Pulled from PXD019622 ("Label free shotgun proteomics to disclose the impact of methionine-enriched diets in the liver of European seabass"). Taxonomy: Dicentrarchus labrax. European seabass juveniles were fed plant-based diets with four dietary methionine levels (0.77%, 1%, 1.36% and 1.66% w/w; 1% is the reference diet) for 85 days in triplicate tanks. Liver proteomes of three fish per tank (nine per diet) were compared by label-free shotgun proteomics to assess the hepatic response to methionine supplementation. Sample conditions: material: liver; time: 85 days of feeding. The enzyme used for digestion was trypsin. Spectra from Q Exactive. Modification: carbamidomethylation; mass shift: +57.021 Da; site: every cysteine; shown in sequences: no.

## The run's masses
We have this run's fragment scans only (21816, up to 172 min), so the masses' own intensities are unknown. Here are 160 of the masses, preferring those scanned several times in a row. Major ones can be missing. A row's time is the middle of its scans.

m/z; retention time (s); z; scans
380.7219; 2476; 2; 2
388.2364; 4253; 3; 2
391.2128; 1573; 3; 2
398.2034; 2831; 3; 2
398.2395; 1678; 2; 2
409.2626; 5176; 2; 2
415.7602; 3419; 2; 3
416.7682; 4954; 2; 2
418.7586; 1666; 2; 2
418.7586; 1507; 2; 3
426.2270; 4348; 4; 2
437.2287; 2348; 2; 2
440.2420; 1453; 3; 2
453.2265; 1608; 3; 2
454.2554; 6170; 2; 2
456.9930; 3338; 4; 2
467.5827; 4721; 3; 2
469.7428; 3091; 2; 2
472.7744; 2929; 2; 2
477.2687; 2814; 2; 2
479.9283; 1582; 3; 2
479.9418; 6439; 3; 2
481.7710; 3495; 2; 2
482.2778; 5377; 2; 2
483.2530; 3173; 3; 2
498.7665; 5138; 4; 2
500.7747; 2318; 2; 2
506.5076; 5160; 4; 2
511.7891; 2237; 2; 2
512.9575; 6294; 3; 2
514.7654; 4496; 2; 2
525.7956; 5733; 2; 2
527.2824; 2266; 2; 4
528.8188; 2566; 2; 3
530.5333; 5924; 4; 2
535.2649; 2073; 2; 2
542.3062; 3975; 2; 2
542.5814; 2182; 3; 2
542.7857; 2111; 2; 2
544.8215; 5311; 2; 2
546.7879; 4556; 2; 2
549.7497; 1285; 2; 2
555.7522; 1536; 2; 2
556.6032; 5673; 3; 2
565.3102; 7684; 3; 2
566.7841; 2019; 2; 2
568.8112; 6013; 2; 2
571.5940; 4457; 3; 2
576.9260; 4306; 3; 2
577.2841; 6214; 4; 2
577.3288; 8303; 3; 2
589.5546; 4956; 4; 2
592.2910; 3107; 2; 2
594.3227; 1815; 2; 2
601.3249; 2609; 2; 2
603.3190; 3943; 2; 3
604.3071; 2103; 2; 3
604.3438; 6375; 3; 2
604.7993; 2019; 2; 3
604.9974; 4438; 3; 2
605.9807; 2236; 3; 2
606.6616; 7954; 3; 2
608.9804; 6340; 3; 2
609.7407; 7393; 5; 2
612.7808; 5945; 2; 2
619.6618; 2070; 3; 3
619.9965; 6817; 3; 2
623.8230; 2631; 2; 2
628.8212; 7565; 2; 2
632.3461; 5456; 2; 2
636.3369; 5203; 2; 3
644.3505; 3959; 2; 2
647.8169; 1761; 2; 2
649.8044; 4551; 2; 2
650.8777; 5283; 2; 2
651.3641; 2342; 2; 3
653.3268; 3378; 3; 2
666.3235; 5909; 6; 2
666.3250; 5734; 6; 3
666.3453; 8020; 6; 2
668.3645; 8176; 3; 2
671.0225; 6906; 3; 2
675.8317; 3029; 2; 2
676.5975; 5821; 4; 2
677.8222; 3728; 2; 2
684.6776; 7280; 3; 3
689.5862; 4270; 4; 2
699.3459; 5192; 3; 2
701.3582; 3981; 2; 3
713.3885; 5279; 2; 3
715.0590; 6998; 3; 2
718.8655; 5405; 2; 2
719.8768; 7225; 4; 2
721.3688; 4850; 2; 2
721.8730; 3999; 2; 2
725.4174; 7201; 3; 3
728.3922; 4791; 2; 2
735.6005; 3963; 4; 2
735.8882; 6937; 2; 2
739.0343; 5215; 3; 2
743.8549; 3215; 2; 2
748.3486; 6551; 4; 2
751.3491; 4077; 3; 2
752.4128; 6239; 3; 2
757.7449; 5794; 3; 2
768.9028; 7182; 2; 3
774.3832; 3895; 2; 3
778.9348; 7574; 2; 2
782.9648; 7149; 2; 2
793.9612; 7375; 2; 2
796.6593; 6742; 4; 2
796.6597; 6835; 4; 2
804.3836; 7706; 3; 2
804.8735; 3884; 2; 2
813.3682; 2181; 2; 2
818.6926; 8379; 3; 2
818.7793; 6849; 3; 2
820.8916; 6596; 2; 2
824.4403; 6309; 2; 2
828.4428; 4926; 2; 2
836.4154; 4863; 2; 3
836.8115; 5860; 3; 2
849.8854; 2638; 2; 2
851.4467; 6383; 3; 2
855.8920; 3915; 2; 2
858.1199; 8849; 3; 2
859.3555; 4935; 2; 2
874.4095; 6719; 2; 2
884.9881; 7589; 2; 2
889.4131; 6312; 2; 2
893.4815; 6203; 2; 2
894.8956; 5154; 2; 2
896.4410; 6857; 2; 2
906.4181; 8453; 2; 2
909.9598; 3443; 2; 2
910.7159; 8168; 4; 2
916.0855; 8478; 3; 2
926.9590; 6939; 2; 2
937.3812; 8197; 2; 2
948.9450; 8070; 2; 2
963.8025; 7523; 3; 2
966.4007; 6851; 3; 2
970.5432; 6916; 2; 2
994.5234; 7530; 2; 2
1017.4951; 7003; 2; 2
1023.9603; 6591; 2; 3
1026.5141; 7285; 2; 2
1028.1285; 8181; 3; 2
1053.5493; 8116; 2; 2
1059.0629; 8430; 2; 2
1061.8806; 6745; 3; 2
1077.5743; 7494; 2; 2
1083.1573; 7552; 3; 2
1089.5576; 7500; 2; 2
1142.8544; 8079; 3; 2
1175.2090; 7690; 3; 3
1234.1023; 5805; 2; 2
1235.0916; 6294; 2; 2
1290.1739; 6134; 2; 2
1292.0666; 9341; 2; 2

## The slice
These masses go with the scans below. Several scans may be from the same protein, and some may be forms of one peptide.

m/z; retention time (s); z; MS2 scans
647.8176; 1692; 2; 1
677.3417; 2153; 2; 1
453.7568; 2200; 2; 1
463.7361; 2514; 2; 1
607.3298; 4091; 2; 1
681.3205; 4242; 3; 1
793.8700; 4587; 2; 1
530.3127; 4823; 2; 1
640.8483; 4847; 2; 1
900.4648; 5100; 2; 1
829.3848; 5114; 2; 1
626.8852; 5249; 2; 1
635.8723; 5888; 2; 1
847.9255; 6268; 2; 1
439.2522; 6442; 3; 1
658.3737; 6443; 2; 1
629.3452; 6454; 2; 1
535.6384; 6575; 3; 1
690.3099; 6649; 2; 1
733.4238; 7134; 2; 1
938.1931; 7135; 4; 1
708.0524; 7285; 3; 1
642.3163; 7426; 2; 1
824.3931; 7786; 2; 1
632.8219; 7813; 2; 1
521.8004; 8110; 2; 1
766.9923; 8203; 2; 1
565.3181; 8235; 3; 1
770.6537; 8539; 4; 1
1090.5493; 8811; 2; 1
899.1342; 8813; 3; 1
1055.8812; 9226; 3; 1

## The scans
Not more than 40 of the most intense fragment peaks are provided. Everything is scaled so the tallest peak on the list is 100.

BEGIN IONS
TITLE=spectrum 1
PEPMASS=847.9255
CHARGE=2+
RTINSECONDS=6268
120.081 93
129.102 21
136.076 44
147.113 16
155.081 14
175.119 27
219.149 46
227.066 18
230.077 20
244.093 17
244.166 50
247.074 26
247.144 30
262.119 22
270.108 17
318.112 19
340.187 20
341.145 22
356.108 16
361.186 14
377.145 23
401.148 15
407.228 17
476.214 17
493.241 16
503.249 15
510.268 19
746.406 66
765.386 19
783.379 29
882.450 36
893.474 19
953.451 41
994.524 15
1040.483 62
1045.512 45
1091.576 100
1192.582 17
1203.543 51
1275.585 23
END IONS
Peptide call: VFNDQPTFPLEYPK
Estimated probability: 99%
Could also be: none in contention
From: J domain-containing protein (LOC127369371, A0A8P4K5E8)
Fragment assignments:
120.081 → imm. F
129.102 → y1-H2O
136.076 → imm. Y
147.113 → y1
219.149 → a2
230.077 → int(ND)
244.093 → int(DQ)
244.166 → y2
247.144 → b2
262.119 → int(FN)
340.187 → int(PLE)
341.145 → int(DQP)
361.186 → b3
377.145 → int(FND)
407.228 → y3
476.214 → b4
503.249 → int(PLEY)
746.406 → y6
893.474 → y7
994.524 → y8
1091.576 → y9
Looks chimeric with: MDATAYSGMASEFGVR, 2+, precursor 846.87. Ions: y1 175.119, b2 247.074, b3 318.112, y7 765.386, y9 953.451, y10 1040.483, y11 1203.543

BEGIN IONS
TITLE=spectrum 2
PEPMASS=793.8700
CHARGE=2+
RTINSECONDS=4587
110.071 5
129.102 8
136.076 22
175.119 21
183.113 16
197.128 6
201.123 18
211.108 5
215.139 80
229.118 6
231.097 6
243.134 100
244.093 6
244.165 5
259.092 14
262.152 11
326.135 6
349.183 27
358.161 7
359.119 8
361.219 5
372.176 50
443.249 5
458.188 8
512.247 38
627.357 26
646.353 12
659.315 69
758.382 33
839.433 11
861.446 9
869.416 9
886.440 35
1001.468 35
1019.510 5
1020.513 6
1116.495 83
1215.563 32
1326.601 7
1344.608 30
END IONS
Peptide call: LEEVDDQVFYSSR
Estimated probability: 99%
Could also be: none in contention
From: ornithine carbamoyltransferase (A0A8P4GFH9)
Fragment assignments:
136.076 → imm. Y
175.119 → y1
201.123 → int(EV-CO)
211.108 → int(EV-H2O)
215.139 → a2
229.118 → int(EV)
231.097 → int(EE-CO)
243.134 → b2
244.093 → int(DQ)
259.092 → int(EE)
262.152 → y2
349.183 → y3
358.161 → int(EEV)
359.119 → int(DDQ)
372.176 → b3
458.188 → int(VDDQ)
512.247 → y4
659.315 → y5
758.382 → y6
869.416 → y7-NH3
886.440 → y7
1001.468 → y8
1116.495 → y9
1215.563 → y10
1326.601 → y11-H2O
1344.608 → y11

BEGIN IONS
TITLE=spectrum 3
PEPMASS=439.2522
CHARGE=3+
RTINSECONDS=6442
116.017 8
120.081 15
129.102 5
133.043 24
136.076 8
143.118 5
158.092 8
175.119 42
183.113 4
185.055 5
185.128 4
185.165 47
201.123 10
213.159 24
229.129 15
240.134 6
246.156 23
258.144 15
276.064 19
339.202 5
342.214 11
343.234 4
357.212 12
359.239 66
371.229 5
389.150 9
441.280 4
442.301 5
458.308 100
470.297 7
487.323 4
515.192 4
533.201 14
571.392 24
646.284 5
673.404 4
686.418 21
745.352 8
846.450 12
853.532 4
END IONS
Peptide call: VLSGLCDIVLAR
Estimated probability: 99%
Could also be: none in contention
From: ornithine carbamoyltransferase (A0A8P4GFH9)
Fragment assignments:
133.043 → imm. C(cam)
158.092 → y1-NH3
175.119 → y1
183.113 → int(LS-H2O)
185.128 → int(LA)
185.165 → a2
201.123 → int(LS)
213.159 → b2
229.129 → y2-NH3
240.134 → int(LSG-H2O)
246.156 → y2
258.144 → int(LSG)
276.064 → int(CD)
339.202 → b4-H2O
342.214 → y3-NH3
357.212 → b4
359.239 → y3
371.229 → int(LSGL)
389.150 → int(LCD)
441.280 → y4-NH3
442.301 → a5
458.308 → y4
470.297 → b5
571.392 → y5
686.418 → y6
745.352 → b7
846.450 → y7

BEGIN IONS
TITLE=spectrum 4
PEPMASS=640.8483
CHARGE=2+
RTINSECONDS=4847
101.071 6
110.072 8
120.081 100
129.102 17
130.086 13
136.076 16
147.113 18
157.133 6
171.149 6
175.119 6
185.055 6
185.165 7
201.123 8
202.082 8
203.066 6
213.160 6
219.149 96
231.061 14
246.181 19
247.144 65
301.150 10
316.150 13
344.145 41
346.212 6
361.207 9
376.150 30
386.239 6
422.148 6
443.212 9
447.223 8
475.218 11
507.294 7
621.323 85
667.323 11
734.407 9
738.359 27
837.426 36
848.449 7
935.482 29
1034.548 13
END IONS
Peptide call: VFVSNIPYDVK
Estimated probability: 99%
Could also be: none in contention
From: RRM domain-containing protein (hnrnpm, A0A8C4EA80)
Fragment assignments:
120.081 → imm. F
129.102 → y1-H2O
130.086 → y1-NH3
136.076 → imm. Y
147.113 → y1
202.082 → int(SN)
219.149 → a2
246.181 → y2
247.144 → b2
301.150 → int(VSN)
346.212 → b3
361.207 → y3
376.150 → int(PYD)
475.218 → int(PYDV)
621.323 → y5
734.407 → y6
848.449 → y7
935.482 → y8
1034.548 → y9

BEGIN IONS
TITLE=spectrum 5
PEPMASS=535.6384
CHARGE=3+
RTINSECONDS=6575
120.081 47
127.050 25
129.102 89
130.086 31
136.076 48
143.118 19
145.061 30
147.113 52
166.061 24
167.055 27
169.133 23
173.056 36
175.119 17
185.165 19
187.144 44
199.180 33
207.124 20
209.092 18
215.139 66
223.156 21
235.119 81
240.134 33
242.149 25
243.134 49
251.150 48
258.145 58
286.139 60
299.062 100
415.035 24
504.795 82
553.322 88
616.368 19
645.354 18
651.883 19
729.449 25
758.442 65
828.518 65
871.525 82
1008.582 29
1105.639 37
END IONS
Peptide call: DGLLTPHLLQELQK
Estimated probability: 99%
Could also be: none in contention
From: ATP-dependent RNA helicase SUPV3L1, mitochondrial (supv3l1, A0A8C4ESR6)
Fragment assignments:
129.102 → y1-H2O
130.086 → y1-NH3
145.061 → a2
147.113 → y1
173.056 → b2
187.144 → int(LT-CO)
207.124 → int(PH-CO)
215.139 → int(LT)
223.156 → int(HL-CO)
235.119 → int(PH)
242.149 → int(LQ)
243.134 → int(EL)
251.150 → int(HL)
258.145 → a3
286.139 → b3
504.795 → y8^2
553.322 → y9^2
645.354 → y5
758.442 → y6
871.525 → y7
1008.582 → y8
1105.639 → y9

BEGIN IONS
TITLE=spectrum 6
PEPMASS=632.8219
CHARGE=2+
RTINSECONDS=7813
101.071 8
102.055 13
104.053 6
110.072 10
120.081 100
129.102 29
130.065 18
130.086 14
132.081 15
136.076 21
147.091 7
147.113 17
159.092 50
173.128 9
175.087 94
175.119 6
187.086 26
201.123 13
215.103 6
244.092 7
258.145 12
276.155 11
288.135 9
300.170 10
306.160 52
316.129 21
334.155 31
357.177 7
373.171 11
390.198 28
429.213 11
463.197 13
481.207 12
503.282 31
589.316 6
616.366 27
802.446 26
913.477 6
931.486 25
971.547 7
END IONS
Peptide call: FWEWLINEK
Estimated probability: 99%
Could also be: none in contention
From: Glucuronokinase with putative uridyl pyrophosphorylase (A0A8C4DY47)
Fragment assignments:
102.055 → imm. E
120.081 → imm. F
129.102 → y1-H2O
130.086 → y1-NH3
147.113 → y1
159.092 → imm. W
244.092 → int(NE)
258.145 → y2-H2O
276.155 → y2
288.135 → int(WE-CO)
300.170 → y5-NH3^2
306.160 → a2
316.129 → int(WE)
334.155 → b2
357.177 → int(INE)
373.171 → y3-NH3
390.198 → y3
429.213 → int(EWL)
463.197 → b3
503.282 → y4
616.366 → y5
802.446 → y6
913.477 → y7-H2O
931.486 → y7

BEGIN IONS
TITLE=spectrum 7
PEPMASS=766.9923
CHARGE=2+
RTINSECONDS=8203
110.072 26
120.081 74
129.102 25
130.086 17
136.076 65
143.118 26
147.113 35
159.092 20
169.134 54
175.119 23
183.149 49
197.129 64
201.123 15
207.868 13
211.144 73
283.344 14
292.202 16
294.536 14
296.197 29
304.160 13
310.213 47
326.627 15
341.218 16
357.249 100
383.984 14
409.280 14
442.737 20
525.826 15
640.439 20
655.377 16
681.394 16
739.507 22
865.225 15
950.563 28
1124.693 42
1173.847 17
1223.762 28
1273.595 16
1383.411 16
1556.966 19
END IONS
Peptide call: LPVVGSQIVGLIPLK
Estimated probability: 99%
Could also be: none in contention
From: Formimidoyltransferase-cyclodeaminase (ftcd, A0A8C4H032)
Fragment assignments:
129.102 → y1-H2O
130.086 → y1-NH3
147.113 → y1
169.134 → int(PV-CO)
183.149 → a2
197.129 → int(PV)
211.144 → b2
292.202 → b3-H2O
296.197 → int(PVV)
310.213 → b3
341.218 → int(QIV)
357.249 → y3
409.280 → b4
525.826 → y10-NH3^2
640.439 → y6
681.394 → b7
739.507 → y7
950.563 → b10
1124.693 → y11
1223.762 → y12

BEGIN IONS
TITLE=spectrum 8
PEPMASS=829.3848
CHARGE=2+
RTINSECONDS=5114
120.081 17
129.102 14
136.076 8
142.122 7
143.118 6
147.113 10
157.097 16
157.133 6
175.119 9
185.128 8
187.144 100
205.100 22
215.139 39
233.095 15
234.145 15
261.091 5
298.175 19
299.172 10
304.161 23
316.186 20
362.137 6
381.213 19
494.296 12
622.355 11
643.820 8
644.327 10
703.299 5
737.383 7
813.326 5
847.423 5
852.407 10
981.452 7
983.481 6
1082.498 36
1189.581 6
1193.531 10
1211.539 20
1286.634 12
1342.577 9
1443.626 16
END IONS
Peptide call: TITMETEDDQLFSK
Estimated probability: 99%
Could also be: none in contention
From: J domain-containing protein (LOC127369371, A0A8P4K5E8)
Fragment assignments:
120.081 → imm. F
129.102 → y1-H2O
147.113 → y1
187.144 → a2
205.100 → int(TM-CO)
215.139 → b2
233.095 → int(TM)
234.145 → y2
261.091 → int(ME)
298.175 → b3-H2O
316.186 → b3
362.137 → int(TME)
381.213 → y3
494.296 → y4
622.355 → y5
737.383 → y6
852.407 → y7
981.452 → y8
1082.498 → y9
1193.531 → y10-H2O
1211.539 → y10
1342.577 → y11
1443.626 → y12

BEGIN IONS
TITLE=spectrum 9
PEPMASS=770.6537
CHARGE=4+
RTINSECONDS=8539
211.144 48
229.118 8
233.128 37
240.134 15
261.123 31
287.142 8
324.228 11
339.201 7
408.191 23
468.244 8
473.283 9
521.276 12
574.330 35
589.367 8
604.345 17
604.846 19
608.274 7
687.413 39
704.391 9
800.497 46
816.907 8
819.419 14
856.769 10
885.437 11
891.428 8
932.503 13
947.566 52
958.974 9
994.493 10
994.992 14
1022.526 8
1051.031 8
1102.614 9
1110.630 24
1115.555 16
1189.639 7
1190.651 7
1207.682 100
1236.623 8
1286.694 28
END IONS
Peptide call: TSPLLPAAVELAFHTVNCSALNAEELRR
Estimated probability: 90%
Could also be: none in contention
From: J domain-containing protein (LOC127369371, A0A8P4K5E8)
Fragment assignments:
816.907 → y14^2
856.769 → y23^3
885.437 → y15^2
958.974 → y16^2
994.493 → y17^2
994.992 → y17^2 isotope
1051.031 → y18^2
1115.555 → y19^2

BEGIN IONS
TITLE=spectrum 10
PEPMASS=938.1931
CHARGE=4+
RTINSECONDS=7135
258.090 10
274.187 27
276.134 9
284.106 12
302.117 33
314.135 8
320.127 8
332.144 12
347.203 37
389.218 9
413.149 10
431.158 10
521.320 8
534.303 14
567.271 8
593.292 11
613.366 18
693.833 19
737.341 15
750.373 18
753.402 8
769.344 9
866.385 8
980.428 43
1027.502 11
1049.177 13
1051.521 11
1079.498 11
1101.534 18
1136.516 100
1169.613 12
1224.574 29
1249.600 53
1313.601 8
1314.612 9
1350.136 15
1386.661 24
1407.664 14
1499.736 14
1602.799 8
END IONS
Peptide call: MSTETGFALLGGHPCFLTSQDIHLGVNESSTDTAR
Estimated probability: 90%
Could also be: none in contention
From: ornithine carbamoyltransferase (A0A8P4GFH9)
Fragment assignments:
258.090 → int(PC)
276.134 → int(GFA)
302.117 → b3-H2O
314.135 → int(TET-H2O)
320.127 → b3
332.144 → int(TET)
347.203 → y3
389.218 → int(GFAL)
431.158 → b4-H2O
693.833 → y13^2
737.341 → y7
750.373 → y14^2
866.385 → y8
980.428 → y9
1051.521 → b10
1079.498 → y10
1136.516 → y11
1224.574 → y22^2
1249.600 → y12
1350.136 → y25^2
1386.661 → y13
1499.736 → y14

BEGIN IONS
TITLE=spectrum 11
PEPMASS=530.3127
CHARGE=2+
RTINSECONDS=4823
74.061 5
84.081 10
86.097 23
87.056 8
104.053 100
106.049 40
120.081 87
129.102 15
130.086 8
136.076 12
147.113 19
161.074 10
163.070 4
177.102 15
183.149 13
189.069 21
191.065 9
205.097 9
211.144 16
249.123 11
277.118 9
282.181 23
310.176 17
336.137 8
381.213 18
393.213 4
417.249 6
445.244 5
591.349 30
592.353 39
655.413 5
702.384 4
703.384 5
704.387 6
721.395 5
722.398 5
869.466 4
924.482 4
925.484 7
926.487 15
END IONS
Peptide call: QYLPLLQGK
Estimated probability: 70%
Could also be: none in contention
From: ornithine carbamoyltransferase (A0A8P4GFH9), if the peptide is right
Fragment assignments:
84.081 → imm. K-NH3
86.097 → imm. L/I
129.102 → y1-H2O
130.086 → y1-NH3
136.076 → imm. Y
147.113 → y1
655.413 → y6

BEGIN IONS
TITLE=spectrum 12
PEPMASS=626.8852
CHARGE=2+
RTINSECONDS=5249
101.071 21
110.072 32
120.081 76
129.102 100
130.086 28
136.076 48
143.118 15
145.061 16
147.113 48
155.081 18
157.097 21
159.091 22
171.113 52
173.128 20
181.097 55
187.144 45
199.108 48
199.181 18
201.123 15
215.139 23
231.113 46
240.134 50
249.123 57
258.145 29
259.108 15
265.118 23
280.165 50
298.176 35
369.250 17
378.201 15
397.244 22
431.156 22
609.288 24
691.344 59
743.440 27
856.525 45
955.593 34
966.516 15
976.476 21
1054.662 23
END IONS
Peptide call: not identified

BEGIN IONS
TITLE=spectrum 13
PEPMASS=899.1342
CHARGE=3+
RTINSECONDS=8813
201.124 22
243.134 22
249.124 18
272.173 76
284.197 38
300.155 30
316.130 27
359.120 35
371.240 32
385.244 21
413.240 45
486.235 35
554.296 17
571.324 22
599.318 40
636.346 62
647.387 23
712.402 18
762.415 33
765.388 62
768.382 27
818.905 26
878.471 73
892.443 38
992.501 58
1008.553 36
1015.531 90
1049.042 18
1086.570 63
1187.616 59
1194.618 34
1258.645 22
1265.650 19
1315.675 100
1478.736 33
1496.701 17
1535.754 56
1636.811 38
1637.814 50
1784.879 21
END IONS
Peptide call: IGLEWLSLFTGYGATAHLESGGFIR
Estimated probability: 99%
Could also be: none in contention
From: Choline dehydrogenase (chdh, A0A8P4KQV1)
Fragment assignments:
201.124 → int(LS)
243.134 → int(LE)
249.124 → int(FT)
284.197 → b3
300.155 → int(GLE)
316.130 → int(EW)
385.244 → a4
413.240 → b4
486.235 → int(GLEW)
571.324 → a5
599.318 → b5
636.346 → y6
712.402 → b6
765.388 → y7
768.382 → y15^2
818.905 → y16^2
878.471 → y8
892.443 → y17^2
992.501 → y19^2
1015.531 → y9
1049.042 → y20^2
1086.570 → y10
1187.616 → y11
1258.645 → y12
1315.675 → y13
1478.736 → y14
1535.754 → y15
1636.811 → y16
1637.814 → y16 isotope

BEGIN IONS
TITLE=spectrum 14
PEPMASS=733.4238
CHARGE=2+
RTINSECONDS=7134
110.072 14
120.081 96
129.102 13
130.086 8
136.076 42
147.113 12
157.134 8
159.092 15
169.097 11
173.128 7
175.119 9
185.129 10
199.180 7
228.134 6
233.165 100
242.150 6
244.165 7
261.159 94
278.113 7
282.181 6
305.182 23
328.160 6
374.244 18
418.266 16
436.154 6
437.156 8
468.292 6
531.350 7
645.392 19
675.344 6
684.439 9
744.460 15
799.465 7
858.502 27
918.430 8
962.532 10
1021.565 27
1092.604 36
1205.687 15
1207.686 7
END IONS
Peptide call: FLIAYNVNLIGTK
Estimated probability: 99%
Could also be: none in contention
From: Formimidoyltransferase-cyclodeaminase (ftcd, A0A8C4H032)
Fragment assignments:
120.081 → imm. F
129.102 → y1-H2O
130.086 → y1-NH3
136.076 → imm. Y
147.113 → y1
157.134 → int(IA-CO)
185.129 → int(IA)
228.134 → int(NL)
233.165 → a2
261.159 → b2
278.113 → int(YN)
305.182 → y3
328.160 → int(NVN)
374.244 → b3
418.266 → y4
531.350 → y5
645.392 → y6
744.460 → y7
858.502 → y8
1021.565 → y9
1092.604 → y10
1205.687 → y11

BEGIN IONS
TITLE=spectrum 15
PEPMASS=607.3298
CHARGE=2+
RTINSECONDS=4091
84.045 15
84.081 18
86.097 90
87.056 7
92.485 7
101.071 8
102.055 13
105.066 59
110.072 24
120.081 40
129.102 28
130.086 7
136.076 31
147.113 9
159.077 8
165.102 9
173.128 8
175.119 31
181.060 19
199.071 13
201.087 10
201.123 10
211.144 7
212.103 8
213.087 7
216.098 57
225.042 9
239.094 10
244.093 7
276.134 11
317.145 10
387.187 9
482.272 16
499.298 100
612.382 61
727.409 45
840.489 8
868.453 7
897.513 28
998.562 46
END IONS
Peptide call: SQTGLDIPLNR
Estimated probability: 99%
Could also be: none in contention
From: NAD kinase 2, mitochondrial (nadk2, A0A8P4GBN0)
Fragment assignments:
84.045 → imm. Q-NH3
86.097 → imm. L/I
87.056 → imm. N
101.071 → imm. Q
159.077 → int(TG)
175.119 → y1
199.071 → b2-NH3
211.144 → int(IP)
216.098 → b2
317.145 → b3
387.187 → int(TGLD)
482.272 → y4-NH3
499.298 → y4
612.382 → y5
727.409 → y6
840.489 → y7
897.513 → y8
998.562 → y9

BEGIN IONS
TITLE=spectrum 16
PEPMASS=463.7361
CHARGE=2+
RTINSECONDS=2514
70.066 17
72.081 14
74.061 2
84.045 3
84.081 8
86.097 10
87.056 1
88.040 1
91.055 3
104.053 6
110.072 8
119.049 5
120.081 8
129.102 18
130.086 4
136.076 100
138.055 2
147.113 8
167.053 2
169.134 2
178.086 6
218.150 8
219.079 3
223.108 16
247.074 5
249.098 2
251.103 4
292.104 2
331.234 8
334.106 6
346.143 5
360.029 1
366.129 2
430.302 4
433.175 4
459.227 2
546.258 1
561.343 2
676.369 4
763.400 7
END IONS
Peptide call: YSDMVLAK
Estimated probability: 99%
Could also be: none in contention
From: Reticulon (LOC127350257, A0A8P4G919)
Fragment assignments:
72.081 → imm. V
84.081 → imm. K-NH3
86.097 → imm. L/I
88.040 → imm. D
104.053 → imm. M
129.102 → y1-H2O
130.086 → y1-NH3
136.076 → imm. Y
147.113 → y1
218.150 → y2
219.079 → int(DM-CO)
223.108 → a2
247.074 → int(DM)
251.103 → b2
331.234 → y3
334.106 → int(SDM)
346.143 → int(DMV)
366.129 → b3
430.302 → y4
433.175 → int(SDMV)
459.227 → int(DMVL)
561.343 → y5
676.369 → y6
763.400 → y7

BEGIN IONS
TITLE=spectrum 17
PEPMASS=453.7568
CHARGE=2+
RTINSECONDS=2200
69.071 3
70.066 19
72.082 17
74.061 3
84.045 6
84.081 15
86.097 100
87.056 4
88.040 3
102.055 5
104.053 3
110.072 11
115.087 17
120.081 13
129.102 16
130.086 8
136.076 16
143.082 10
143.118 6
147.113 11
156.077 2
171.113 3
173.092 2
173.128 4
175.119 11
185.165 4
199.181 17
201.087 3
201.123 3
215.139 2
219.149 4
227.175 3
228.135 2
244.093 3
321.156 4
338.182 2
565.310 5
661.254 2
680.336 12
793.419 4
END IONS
Peptide call: IIDQVYR
Estimated probability: 90%
Could also be: ILDQVYR (5%)
From: Plexin b2a, tandem duplicate 1 (LOC127358667, A0A8C4EG40)
Fragment assignments, taking the likeliest candidate:
72.082 → imm. V
84.045 → imm. Q-NH3
86.097 → imm. L/I
88.040 → imm. D
136.076 → imm. Y
175.119 → y1
199.181 → a2
227.175 → b2
228.135 → int(QV)
244.093 → int(DQ)
321.156 → y2-NH3
338.182 → y2
565.310 → y4
680.336 → y5
793.419 → y6

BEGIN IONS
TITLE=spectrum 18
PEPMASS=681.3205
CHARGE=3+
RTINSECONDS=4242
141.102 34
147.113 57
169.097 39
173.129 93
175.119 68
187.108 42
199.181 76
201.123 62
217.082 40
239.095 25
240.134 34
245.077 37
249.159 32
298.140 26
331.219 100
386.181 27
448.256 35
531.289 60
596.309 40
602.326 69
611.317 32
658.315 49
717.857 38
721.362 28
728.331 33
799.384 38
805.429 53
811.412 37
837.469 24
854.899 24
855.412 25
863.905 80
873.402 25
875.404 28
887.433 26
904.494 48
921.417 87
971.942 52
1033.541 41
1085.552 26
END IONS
Peptide call: VTDEYNESLVFSPDDRR
Estimated probability: 99%
Could also be: none in contention
From: NAD kinase 2, mitochondrial (nadk2, A0A8P4GBN0)
Fragment assignments:
173.129 → a2
175.119 → y1
201.123 → b2
217.082 → int(TD)
245.077 → int(DE)
298.140 → b3-H2O
331.219 → y2
596.309 → y10^2
717.857 → y12^2
728.331 → y6-NH3
799.384 → y13^2
854.899 → y14-H2O^2
863.905 → y14^2
875.404 → y7-NH3
921.417 → y15^2
971.942 → y16^2

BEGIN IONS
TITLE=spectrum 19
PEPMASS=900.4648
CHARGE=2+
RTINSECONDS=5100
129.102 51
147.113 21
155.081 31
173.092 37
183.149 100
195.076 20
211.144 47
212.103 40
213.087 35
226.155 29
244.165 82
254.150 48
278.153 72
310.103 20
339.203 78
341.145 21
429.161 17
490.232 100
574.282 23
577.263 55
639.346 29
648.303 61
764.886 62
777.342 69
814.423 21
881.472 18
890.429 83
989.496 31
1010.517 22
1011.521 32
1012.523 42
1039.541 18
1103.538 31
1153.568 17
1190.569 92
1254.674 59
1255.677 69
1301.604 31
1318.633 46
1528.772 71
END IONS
Peptide call: ATVPLQSNVLEASPDMK
Estimated probability: 99%
Could also be: none in contention
From: J domain-containing protein (LOC127369371, A0A8P4K5E8)
Fragment assignments:
129.102 → y1-H2O
147.113 → y1
155.081 → b2-H2O
173.092 → b2
183.149 → int(PL-CO)
211.144 → int(PL)
213.087 → int(PD)
244.165 → a3
254.150 → b3-H2O
278.153 → y2
339.203 → int(PLQ)
490.232 → y4
577.263 → y5
639.346 → int(PLQSNV)
648.303 → y6
764.886 → y14^2
777.342 → y7
814.423 → y15^2
890.429 → y8
989.496 → y9
1103.538 → y10
1190.569 → y11
1301.604 → y12-NH3
1318.633 → y12
1528.772 → y14

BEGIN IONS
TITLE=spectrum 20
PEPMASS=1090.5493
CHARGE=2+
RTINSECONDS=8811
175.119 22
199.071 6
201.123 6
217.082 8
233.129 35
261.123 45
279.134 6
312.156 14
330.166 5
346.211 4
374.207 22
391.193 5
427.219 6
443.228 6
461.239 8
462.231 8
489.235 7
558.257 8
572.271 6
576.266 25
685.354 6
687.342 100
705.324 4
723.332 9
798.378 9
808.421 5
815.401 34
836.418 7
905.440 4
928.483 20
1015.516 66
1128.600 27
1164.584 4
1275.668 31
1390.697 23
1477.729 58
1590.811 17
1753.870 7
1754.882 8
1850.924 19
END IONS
Peptide call: DTLPYLSDFLSLQPQATDR
Estimated probability: 99%
Could also be: none in contention
From: Glucuronokinase with putative uridyl pyrophosphorylase (A0A8C4DY47)
Fragment assignments:
175.119 → y1
199.071 → b2-H2O
201.123 → int(LS)
217.082 → b2
233.129 → int(PY-CO)
261.123 → int(PY)
312.156 → b3-H2O
330.166 → b3
374.207 → int(LPY)
391.193 → y3
427.219 → b4
461.239 → int(PYLS)
462.231 → y4
572.271 → b5-H2O
576.266 → int(PYLSD)
685.354 → b6-H2O
687.342 → y6
723.332 → int(PYLSDF)
798.378 → y7-NH3
815.401 → y7
928.483 → y8
1015.516 → y9
1128.600 → y10
1275.668 → y11
1390.697 → y12
1477.729 → y13
1590.811 → b14
1753.870 → y15
1754.882 → y15 isotope
1850.924 → y16

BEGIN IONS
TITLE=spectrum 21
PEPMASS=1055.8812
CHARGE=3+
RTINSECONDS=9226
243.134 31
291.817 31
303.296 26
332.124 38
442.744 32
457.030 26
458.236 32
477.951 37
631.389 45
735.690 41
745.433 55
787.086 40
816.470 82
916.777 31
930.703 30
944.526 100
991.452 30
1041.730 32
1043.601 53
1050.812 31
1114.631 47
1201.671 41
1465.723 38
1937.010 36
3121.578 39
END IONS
Peptide call: ILQDYGDWVVFDSIIEASAVQANPFVLR
Estimated probability: 90%
Could also be: none in contention
From: Plexin b2a, tandem duplicate 1 (LOC127358667, A0A8C4EG40)
Fragment assignments:
243.134 → int(IE)
458.236 → int(NPFV)
631.389 → y5
745.433 → y6
816.470 → y7
944.526 → y8
991.452 → b8
1043.601 → y9
1114.631 → y10
1201.671 → y11

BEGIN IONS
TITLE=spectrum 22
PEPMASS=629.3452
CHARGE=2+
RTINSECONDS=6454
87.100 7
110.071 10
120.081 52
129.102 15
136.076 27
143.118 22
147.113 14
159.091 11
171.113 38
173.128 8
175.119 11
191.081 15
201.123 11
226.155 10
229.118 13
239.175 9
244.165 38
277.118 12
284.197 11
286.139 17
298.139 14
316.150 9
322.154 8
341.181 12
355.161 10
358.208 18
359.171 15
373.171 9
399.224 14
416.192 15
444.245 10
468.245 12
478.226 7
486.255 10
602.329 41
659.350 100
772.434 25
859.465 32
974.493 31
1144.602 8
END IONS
Peptide call: LGLDSLGPFNPK
Estimated probability: 99%
Could also be: none in contention
From: Formimidoyltransferase-cyclodeaminase (ftcd, A0A8C4H032)
Fragment assignments:
120.081 → imm. F
129.102 → y1-H2O
143.118 → a2
147.113 → y1
171.113 → b2
173.128 → int(SL-CO)
201.123 → int(SL)
226.155 → y2-H2O
229.118 → int(LD)
244.165 → y2
284.197 → b3
286.139 → int(GLD)
298.139 → int(LDS-H2O)
316.150 → int(LDS)
341.181 → y3-NH3
358.208 → y3
359.171 → int(PFN)
373.171 → int(GLDS)
399.224 → b4
416.192 → int(GPFN)
468.245 → b5-H2O
486.255 → b5
602.329 → y5
659.350 → y6
772.434 → y7
859.465 → y8
974.493 → y9
1144.602 → y11

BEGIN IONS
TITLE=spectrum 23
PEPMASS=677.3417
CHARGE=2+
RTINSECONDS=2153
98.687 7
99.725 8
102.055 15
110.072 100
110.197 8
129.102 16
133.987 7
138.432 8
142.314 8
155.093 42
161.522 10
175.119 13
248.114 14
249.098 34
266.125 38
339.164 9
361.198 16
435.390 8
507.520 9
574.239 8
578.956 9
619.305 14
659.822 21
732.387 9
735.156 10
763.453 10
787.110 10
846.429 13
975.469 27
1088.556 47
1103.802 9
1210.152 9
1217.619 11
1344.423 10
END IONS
Peptide call: HQLENLEESVR
Estimated probability: 99%
Could also be: none in contention
From: Plexin b2a, tandem duplicate 1 (LOC127358667, A0A8C4EG40)
Fragment assignments:
102.055 → imm. E
110.072 → imm. H
175.119 → y1
248.114 → b2-H2O
249.098 → b2-NH3
266.125 → b2
361.198 → b3-H2O
619.305 → y5
732.387 → y6
846.429 → y7
975.469 → y8
1088.556 → y9

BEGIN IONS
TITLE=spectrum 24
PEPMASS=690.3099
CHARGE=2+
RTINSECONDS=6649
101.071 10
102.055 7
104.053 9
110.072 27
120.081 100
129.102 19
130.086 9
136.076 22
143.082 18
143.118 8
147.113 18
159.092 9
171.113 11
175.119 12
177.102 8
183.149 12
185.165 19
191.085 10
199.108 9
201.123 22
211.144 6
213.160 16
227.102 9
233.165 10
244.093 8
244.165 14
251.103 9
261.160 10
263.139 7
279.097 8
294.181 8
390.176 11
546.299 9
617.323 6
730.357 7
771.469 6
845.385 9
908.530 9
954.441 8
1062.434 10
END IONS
Peptide call: LGFGCDYCLFK
Estimated probability: 99%
Could also be: none in contention
From: Eukaryotic translation initiation factor 4E family member 1c (A0A8P4KQ57)
Fragment assignments:
120.081 → imm. F
129.102 → y1-H2O
130.086 → y1-NH3
136.076 → imm. Y
143.118 → a2
147.113 → y1
171.113 → b2
294.181 → y2
730.357 → y5
845.385 → y6
1062.434 → y8

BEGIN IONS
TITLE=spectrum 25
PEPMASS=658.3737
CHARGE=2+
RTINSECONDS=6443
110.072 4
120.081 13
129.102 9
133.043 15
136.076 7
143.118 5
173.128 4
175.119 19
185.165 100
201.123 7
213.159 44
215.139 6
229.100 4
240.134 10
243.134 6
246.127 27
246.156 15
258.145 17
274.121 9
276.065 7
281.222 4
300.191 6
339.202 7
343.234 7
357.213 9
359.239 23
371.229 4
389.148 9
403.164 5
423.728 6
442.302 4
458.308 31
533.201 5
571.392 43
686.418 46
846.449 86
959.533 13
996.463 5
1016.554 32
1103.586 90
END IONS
The same neutral mass as scan 3, at another charge and at about the same time. The peaks in common include that scan's b4, y1, y2, y3, y4, y5, y6 and y7.
Peptide call: VLSGLCDIVLAR
Estimated probability: 99%
Could also be: none in contention
From: ornithine carbamoyltransferase (A0A8P4GFH9)
Fragment assignments:
133.043 → imm. C(cam)
173.128 → int(LS-CO)
175.119 → y1
185.165 → a2
201.123 → int(LS)
213.159 → b2
240.134 → int(LSG-H2O)
246.127 → int(LC-CO)
246.156 → y2
258.145 → int(LSG)
274.121 → int(LC)
276.065 → int(CD)
300.191 → b3
339.202 → b4-H2O
357.213 → b4
359.239 → y3
371.229 → int(LSGL)
389.148 → int(LCD)
423.728 → y7^2
458.308 → y4
571.392 → y5
686.418 → y6
846.449 → y7
959.533 → y8
1016.554 → y9
1103.586 → y10

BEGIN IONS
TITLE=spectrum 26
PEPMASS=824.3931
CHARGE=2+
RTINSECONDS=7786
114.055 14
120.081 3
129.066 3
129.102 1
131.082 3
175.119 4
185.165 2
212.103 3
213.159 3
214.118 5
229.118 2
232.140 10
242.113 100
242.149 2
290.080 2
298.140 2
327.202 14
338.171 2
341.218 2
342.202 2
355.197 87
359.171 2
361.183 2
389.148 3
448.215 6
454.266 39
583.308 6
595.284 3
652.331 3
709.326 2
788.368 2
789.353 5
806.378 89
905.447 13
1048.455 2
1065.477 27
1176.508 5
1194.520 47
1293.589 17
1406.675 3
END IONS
Peptide call: [Acetyl]-AQLVECVPNFSEGR
Estimated probability: 99%
Could also be: none in contention
From: Formimidoyltransferase-cyclodeaminase (ftcd, A0A8C4H032)
Fragment assignments:
114.055 → b1
120.081 → imm. F
175.119 → y1
185.165 → int(LV-CO)
212.103 → int(PN)
213.159 → int(LV)
214.118 → a2
229.118 → int(VE)
232.140 → y2
242.113 → b2
242.149 → int(QL)
290.080 → int(EC)
327.202 → a3
338.171 → b3-NH3
341.218 → int(QLV)
342.202 → int(LVE)
355.197 → b3
359.171 → int(PNF)
361.183 → y3
389.148 → int(VEC)
448.215 → y4
454.266 → b4
583.308 → b5
595.284 → y5
709.326 → y6
788.368 → y7-H2O
789.353 → y7-NH3
806.378 → y7
905.447 → y8
1048.455 → y9-NH3
1065.477 → y9
1176.508 → y10-H2O
1194.520 → y10
1293.589 → y11
1406.675 → y12

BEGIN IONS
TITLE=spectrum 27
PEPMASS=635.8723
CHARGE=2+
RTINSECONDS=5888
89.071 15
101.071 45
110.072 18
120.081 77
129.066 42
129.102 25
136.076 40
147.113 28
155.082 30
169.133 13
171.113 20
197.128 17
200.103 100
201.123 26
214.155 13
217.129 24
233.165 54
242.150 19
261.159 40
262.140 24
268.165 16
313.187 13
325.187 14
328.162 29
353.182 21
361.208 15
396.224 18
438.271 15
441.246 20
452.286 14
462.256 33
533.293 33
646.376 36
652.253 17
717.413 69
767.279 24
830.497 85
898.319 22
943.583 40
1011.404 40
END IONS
Peptide call: GAAQILALATVDK
Estimated probability: 99%
Could also be: none in contention
From: UDP-glucuronosyltransferase (LOC127351804, A0A8C4EUX1)
Fragment assignments:
101.071 → a2
129.066 → b2
129.102 → y1-H2O
147.113 → y1
200.103 → b3
201.123 → int(TV)
214.155 → int(QI-CO)
242.150 → int(QI)
262.140 → y2
313.187 → int(AQI)
328.162 → b4
361.208 → y3
441.246 → b5
462.256 → y4
533.293 → y5
646.376 → y6
717.413 → y7
830.497 → y8
943.583 → y9

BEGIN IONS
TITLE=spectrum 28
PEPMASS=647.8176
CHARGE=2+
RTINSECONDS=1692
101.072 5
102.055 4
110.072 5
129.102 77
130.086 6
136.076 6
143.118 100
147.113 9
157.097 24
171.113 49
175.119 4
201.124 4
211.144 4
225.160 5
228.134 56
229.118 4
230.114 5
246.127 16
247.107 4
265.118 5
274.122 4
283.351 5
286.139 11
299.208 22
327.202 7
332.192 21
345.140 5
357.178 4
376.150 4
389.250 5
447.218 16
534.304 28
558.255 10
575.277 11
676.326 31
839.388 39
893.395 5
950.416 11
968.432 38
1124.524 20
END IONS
Peptide call: AVGVEYTQN[Deamidated]GQK
Estimated probability: 99%
Could also be: none in contention
From: Choline dehydrogenase (chdh, A0A8P4KQV1)
Fragment assignments:
101.072 → imm. Q
102.055 → imm. E
129.102 → y1-H2O
130.086 → y1-NH3
136.076 → imm. Y
143.118 → a2
147.113 → y1
157.097 → int(VG)
171.113 → b2
201.124 → int(VE-CO)
228.134 → b3
229.118 → int(VE)
230.114 → int(TQ)
247.107 → int(YT-H2O)
265.118 → int(YT)
286.139 → int(GVE)
299.208 → a4
327.202 → b4
332.192 → y3
345.140 → int(TQN[Deamidated])
447.218 → y4
558.255 → y5-NH3
575.277 → y5
676.326 → y6
839.388 → y7
950.416 → y8-H2O
968.432 → y8
1124.524 → y10

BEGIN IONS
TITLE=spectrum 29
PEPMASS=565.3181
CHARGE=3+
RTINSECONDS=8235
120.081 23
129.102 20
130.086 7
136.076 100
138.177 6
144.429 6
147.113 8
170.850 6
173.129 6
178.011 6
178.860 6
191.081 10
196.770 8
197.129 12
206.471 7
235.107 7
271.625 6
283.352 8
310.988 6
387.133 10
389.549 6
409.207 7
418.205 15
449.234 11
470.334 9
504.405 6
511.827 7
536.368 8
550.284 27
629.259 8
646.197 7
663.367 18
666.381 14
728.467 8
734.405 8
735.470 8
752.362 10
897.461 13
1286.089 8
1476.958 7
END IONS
Peptide call: QIVLETLYALTSNTK
Estimated probability: 90%
Could also be: none in contention
From: J domain-containing protein (LOC127369371, A0A8P4K5E8)
Fragment assignments:
129.102 → y1-H2O
130.086 → y1-NH3
136.076 → imm. Y
147.113 → y1
235.107 → int(YA)
449.234 → y4
550.284 → y5
663.367 → y6
666.381 → b6-H2O
734.405 → y7
897.461 → y8

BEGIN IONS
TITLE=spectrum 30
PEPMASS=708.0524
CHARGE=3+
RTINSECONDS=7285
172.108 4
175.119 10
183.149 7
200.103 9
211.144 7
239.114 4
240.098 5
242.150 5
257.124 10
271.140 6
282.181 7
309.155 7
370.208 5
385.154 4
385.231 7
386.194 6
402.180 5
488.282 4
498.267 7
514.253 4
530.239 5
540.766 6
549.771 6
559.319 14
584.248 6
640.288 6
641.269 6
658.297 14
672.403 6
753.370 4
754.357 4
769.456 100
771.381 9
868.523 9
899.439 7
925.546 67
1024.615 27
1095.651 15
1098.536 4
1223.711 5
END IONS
Peptide call: QAAMQAGLQQAVGVPLALAER
Estimated probability: 99%
Could also be: none in contention
From: Formimidoyltransferase-cyclodeaminase (ftcd, A0A8C4H032)
Fragment assignments:
172.108 → a2
175.119 → y1
183.149 → int(PL-CO)
200.103 → b2
211.144 → int(PL)
242.150 → int(LQ)
257.124 → int(QQ)
271.140 → b3
282.181 → int(PLA)
370.208 → int(LQQ)
385.154 → b4-NH3
385.231 → y7^2
402.180 → b4
488.282 → y4
530.239 → b5
559.319 → y5
584.248 → b6-NH3
640.288 → b7-H2O
641.269 → b7-NH3
658.297 → b7
672.403 → y6
753.370 → b8-H2O
754.357 → b8-NH3
769.456 → y7
771.381 → b8
868.523 → y8
899.439 → b9
925.546 → y9
1024.615 → y10
1095.651 → y11
1098.536 → b11
1223.711 → y12

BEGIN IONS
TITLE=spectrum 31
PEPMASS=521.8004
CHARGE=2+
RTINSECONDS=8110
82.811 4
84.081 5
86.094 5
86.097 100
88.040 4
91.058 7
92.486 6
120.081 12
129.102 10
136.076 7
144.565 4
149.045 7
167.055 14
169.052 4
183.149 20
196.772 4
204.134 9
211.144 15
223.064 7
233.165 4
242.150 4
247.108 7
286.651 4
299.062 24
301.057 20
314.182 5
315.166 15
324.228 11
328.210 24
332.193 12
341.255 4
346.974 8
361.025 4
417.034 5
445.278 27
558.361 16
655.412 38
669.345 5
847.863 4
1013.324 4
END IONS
Peptide call: [Gln->pyro-Glu]-QYLPLLQGK
Estimated probability: 99%
Could also be: none in contention
From: ornithine carbamoyltransferase (A0A8P4GFH9)
Fragment assignments:
84.081 → imm. K-NH3
86.097 → imm. L/I
129.102 → y1-H2O
136.076 → imm. Y
183.149 → int(LP-CO)
204.134 → y2
211.144 → int(LP)
242.150 → int(LQ)
247.108 → a2
314.182 → y3-H2O
315.166 → y3-NH3
324.228 → int(LPL)
328.210 → y6^2
332.193 → y3
445.278 → y4
558.361 → y5
655.412 → y6

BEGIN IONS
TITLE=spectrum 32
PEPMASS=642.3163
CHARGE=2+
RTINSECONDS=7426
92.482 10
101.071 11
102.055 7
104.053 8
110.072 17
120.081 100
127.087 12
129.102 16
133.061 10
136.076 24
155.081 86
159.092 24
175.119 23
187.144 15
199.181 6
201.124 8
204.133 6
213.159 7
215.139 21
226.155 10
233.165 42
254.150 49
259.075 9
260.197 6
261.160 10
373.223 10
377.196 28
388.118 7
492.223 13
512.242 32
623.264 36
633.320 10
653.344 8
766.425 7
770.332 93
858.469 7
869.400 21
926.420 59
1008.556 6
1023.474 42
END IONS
Peptide call: FLPGVFMDAMR
Estimated probability: 99%
Could also be: none in contention
From: J domain-containing protein (LOC127369371, A0A8P4K5E8)
Fragment assignments:
104.053 → imm. M
120.081 → imm. F
127.087 → int(PG-CO)
155.081 → int(PG)
175.119 → y1
233.165 → a2
254.150 → int(PGV)
261.160 → b2
377.196 → y3
492.223 → y4
512.242 → y9^2
623.264 → y5
770.332 → y6
869.400 → y7
926.420 → y8
1023.474 → y9

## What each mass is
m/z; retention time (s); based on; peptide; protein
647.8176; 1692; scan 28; AVGVEYTQN[Deamidated]GQK; chdh
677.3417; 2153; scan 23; HQLENLEESVR; Plexin b2a, tandem duplicate 1 (A0A8C4EG40)
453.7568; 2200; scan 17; IIDQVYR; Plexin b2a, tandem duplicate 1 (A0A8C4EG40)
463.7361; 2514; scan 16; YSDMVLAK; Reticulon (A0A8P4G919)
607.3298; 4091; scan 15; SQTGLDIPLNR; nadk2
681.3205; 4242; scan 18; VTDEYNESLVFSPDDRR; nadk2
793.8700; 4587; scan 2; LEEVDDQVFYSSR; ornithine carbamoyltransferase (A0A8P4GFH9)
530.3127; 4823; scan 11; QYLPLLQGK (uncertain); ornithine carbamoyltransferase (A0A8P4GFH9), if the peptide is right
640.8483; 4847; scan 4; VFVSNIPYDVK; hnrnpm
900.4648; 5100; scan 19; ATVPLQSNVLEASPDMK; J domain-containing protein (A0A8P4K5E8)
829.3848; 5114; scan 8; TITMETEDDQLFSK; J domain-containing protein (A0A8P4K5E8)
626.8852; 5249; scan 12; unlabelled; -
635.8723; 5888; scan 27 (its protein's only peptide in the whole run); GAAQILALATVDK; UDP-glucuronosyltransferase (A0A8C4EUX1) (rests on one peptide)
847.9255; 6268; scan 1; VFNDQPTFPLEYPK; J domain-containing protein (A0A8P4K5E8)
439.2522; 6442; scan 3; VLSGLCDIVLAR; ornithine carbamoyltransferase (A0A8P4GFH9)
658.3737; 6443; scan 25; VLSGLCDIVLAR; ornithine carbamoyltransferase (A0A8P4GFH9)
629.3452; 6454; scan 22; LGLDSLGPFNPK; ftcd
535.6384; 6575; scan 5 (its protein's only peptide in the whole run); DGLLTPHLLQELQK; supv3l1 (rests on one peptide)
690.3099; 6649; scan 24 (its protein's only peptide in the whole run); LGFGCDYCLFK; Eukaryotic translation initiation factor 4E family member 1c (A0A8P4KQ57) (rests on one peptide)
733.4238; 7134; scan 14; FLIAYNVNLIGTK; ftcd
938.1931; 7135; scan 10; MSTETGFALLGGHPCFLTSQDIHLGVNESSTDTAR; ornithine carbamoyltransferase (A0A8P4GFH9)
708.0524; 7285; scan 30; QAAMQAGLQQAVGVPLALAER; ftcd
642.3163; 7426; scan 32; FLPGVFMDAMR; J domain-containing protein (A0A8P4K5E8)
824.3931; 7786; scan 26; [Acetyl]-AQLVECVPNFSEGR; ftcd
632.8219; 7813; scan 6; FWEWLINEK; Glucuronokinase with putative uridyl pyrophosphorylase (A0A8C4DY47)
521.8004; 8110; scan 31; [Gln->pyro-Glu]-QYLPLLQGK; ornithine carbamoyltransferase (A0A8P4GFH9)
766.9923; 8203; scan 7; LPVVGSQIVGLIPLK; ftcd
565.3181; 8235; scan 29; QIVLETLYALTSNTK; J domain-containing protein (A0A8P4K5E8)
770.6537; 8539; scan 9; TSPLLPAAVELAFHTVNCSALNAEELRR; J domain-containing protein (A0A8P4K5E8)
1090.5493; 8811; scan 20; DTLPYLSDFLSLQPQATDR; Glucuronokinase with putative uridyl pyrophosphorylase (A0A8C4DY47)
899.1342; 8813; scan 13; IGLEWLSLFTGYGATAHLESGGFIR; chdh
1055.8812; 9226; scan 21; ILQDYGDWVVFDSIIEASAVQANPFVLR; Plexin b2a, tandem duplicate 1 (A0A8C4EG40)

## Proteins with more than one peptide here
- Scans 1, 8, 9, 19, 29 and 32: 6 peptides of J domain-containing protein (LOC127369371, A0A8P4K5E8). These scans cover residues 969-985, 1417-1458, 1727-1740, 1863-1877 and 1931-1941 of its 2272 residues.
- Scans 2, 3, 10, 25 and 31: 4 peptides of ornithine carbamoyltransferase (A0A8P4GFH9). These scans cover residues 46-54, 69-115 and 282-294 of its 328 residues. Scan 11 may belong here too.
- Scans 6 and 20: 2 peptides of Glucuronokinase with putative uridyl pyrophosphorylase (A0A8C4DY47). These scans cover residues 194-212 and 217-225 of its 597 residues.
- Scans 7, 14, 22, 26 and 30: 5 peptides of Formimidoyltransferase-cyclodeaminase (ftcd, A0A8C4H032). These scans cover residues 8-21, 187-199, 268-282, 313-324 and 442-462 of its 545 residues.
- Scans 13 and 28: 2 peptides of Choline dehydrogenase (chdh, A0A8P4KQV1). These scans cover residues 302-313 and 394-418 of its 624 residues.
- Scans 15 and 18: 2 peptides of NAD kinase 2, mitochondrial (nadk2, A0A8P4GBN0). These scans cover residues 347-357 and 363-379 of its 449 residues.
- Scans 17, 21 and 23: 3 peptides of Plexin b2a, tandem duplicate 1 (LOC127358667, A0A8C4EG40). These scans cover residues 189-216, 1265-1275 and 1523-1529 of its 1865 residues.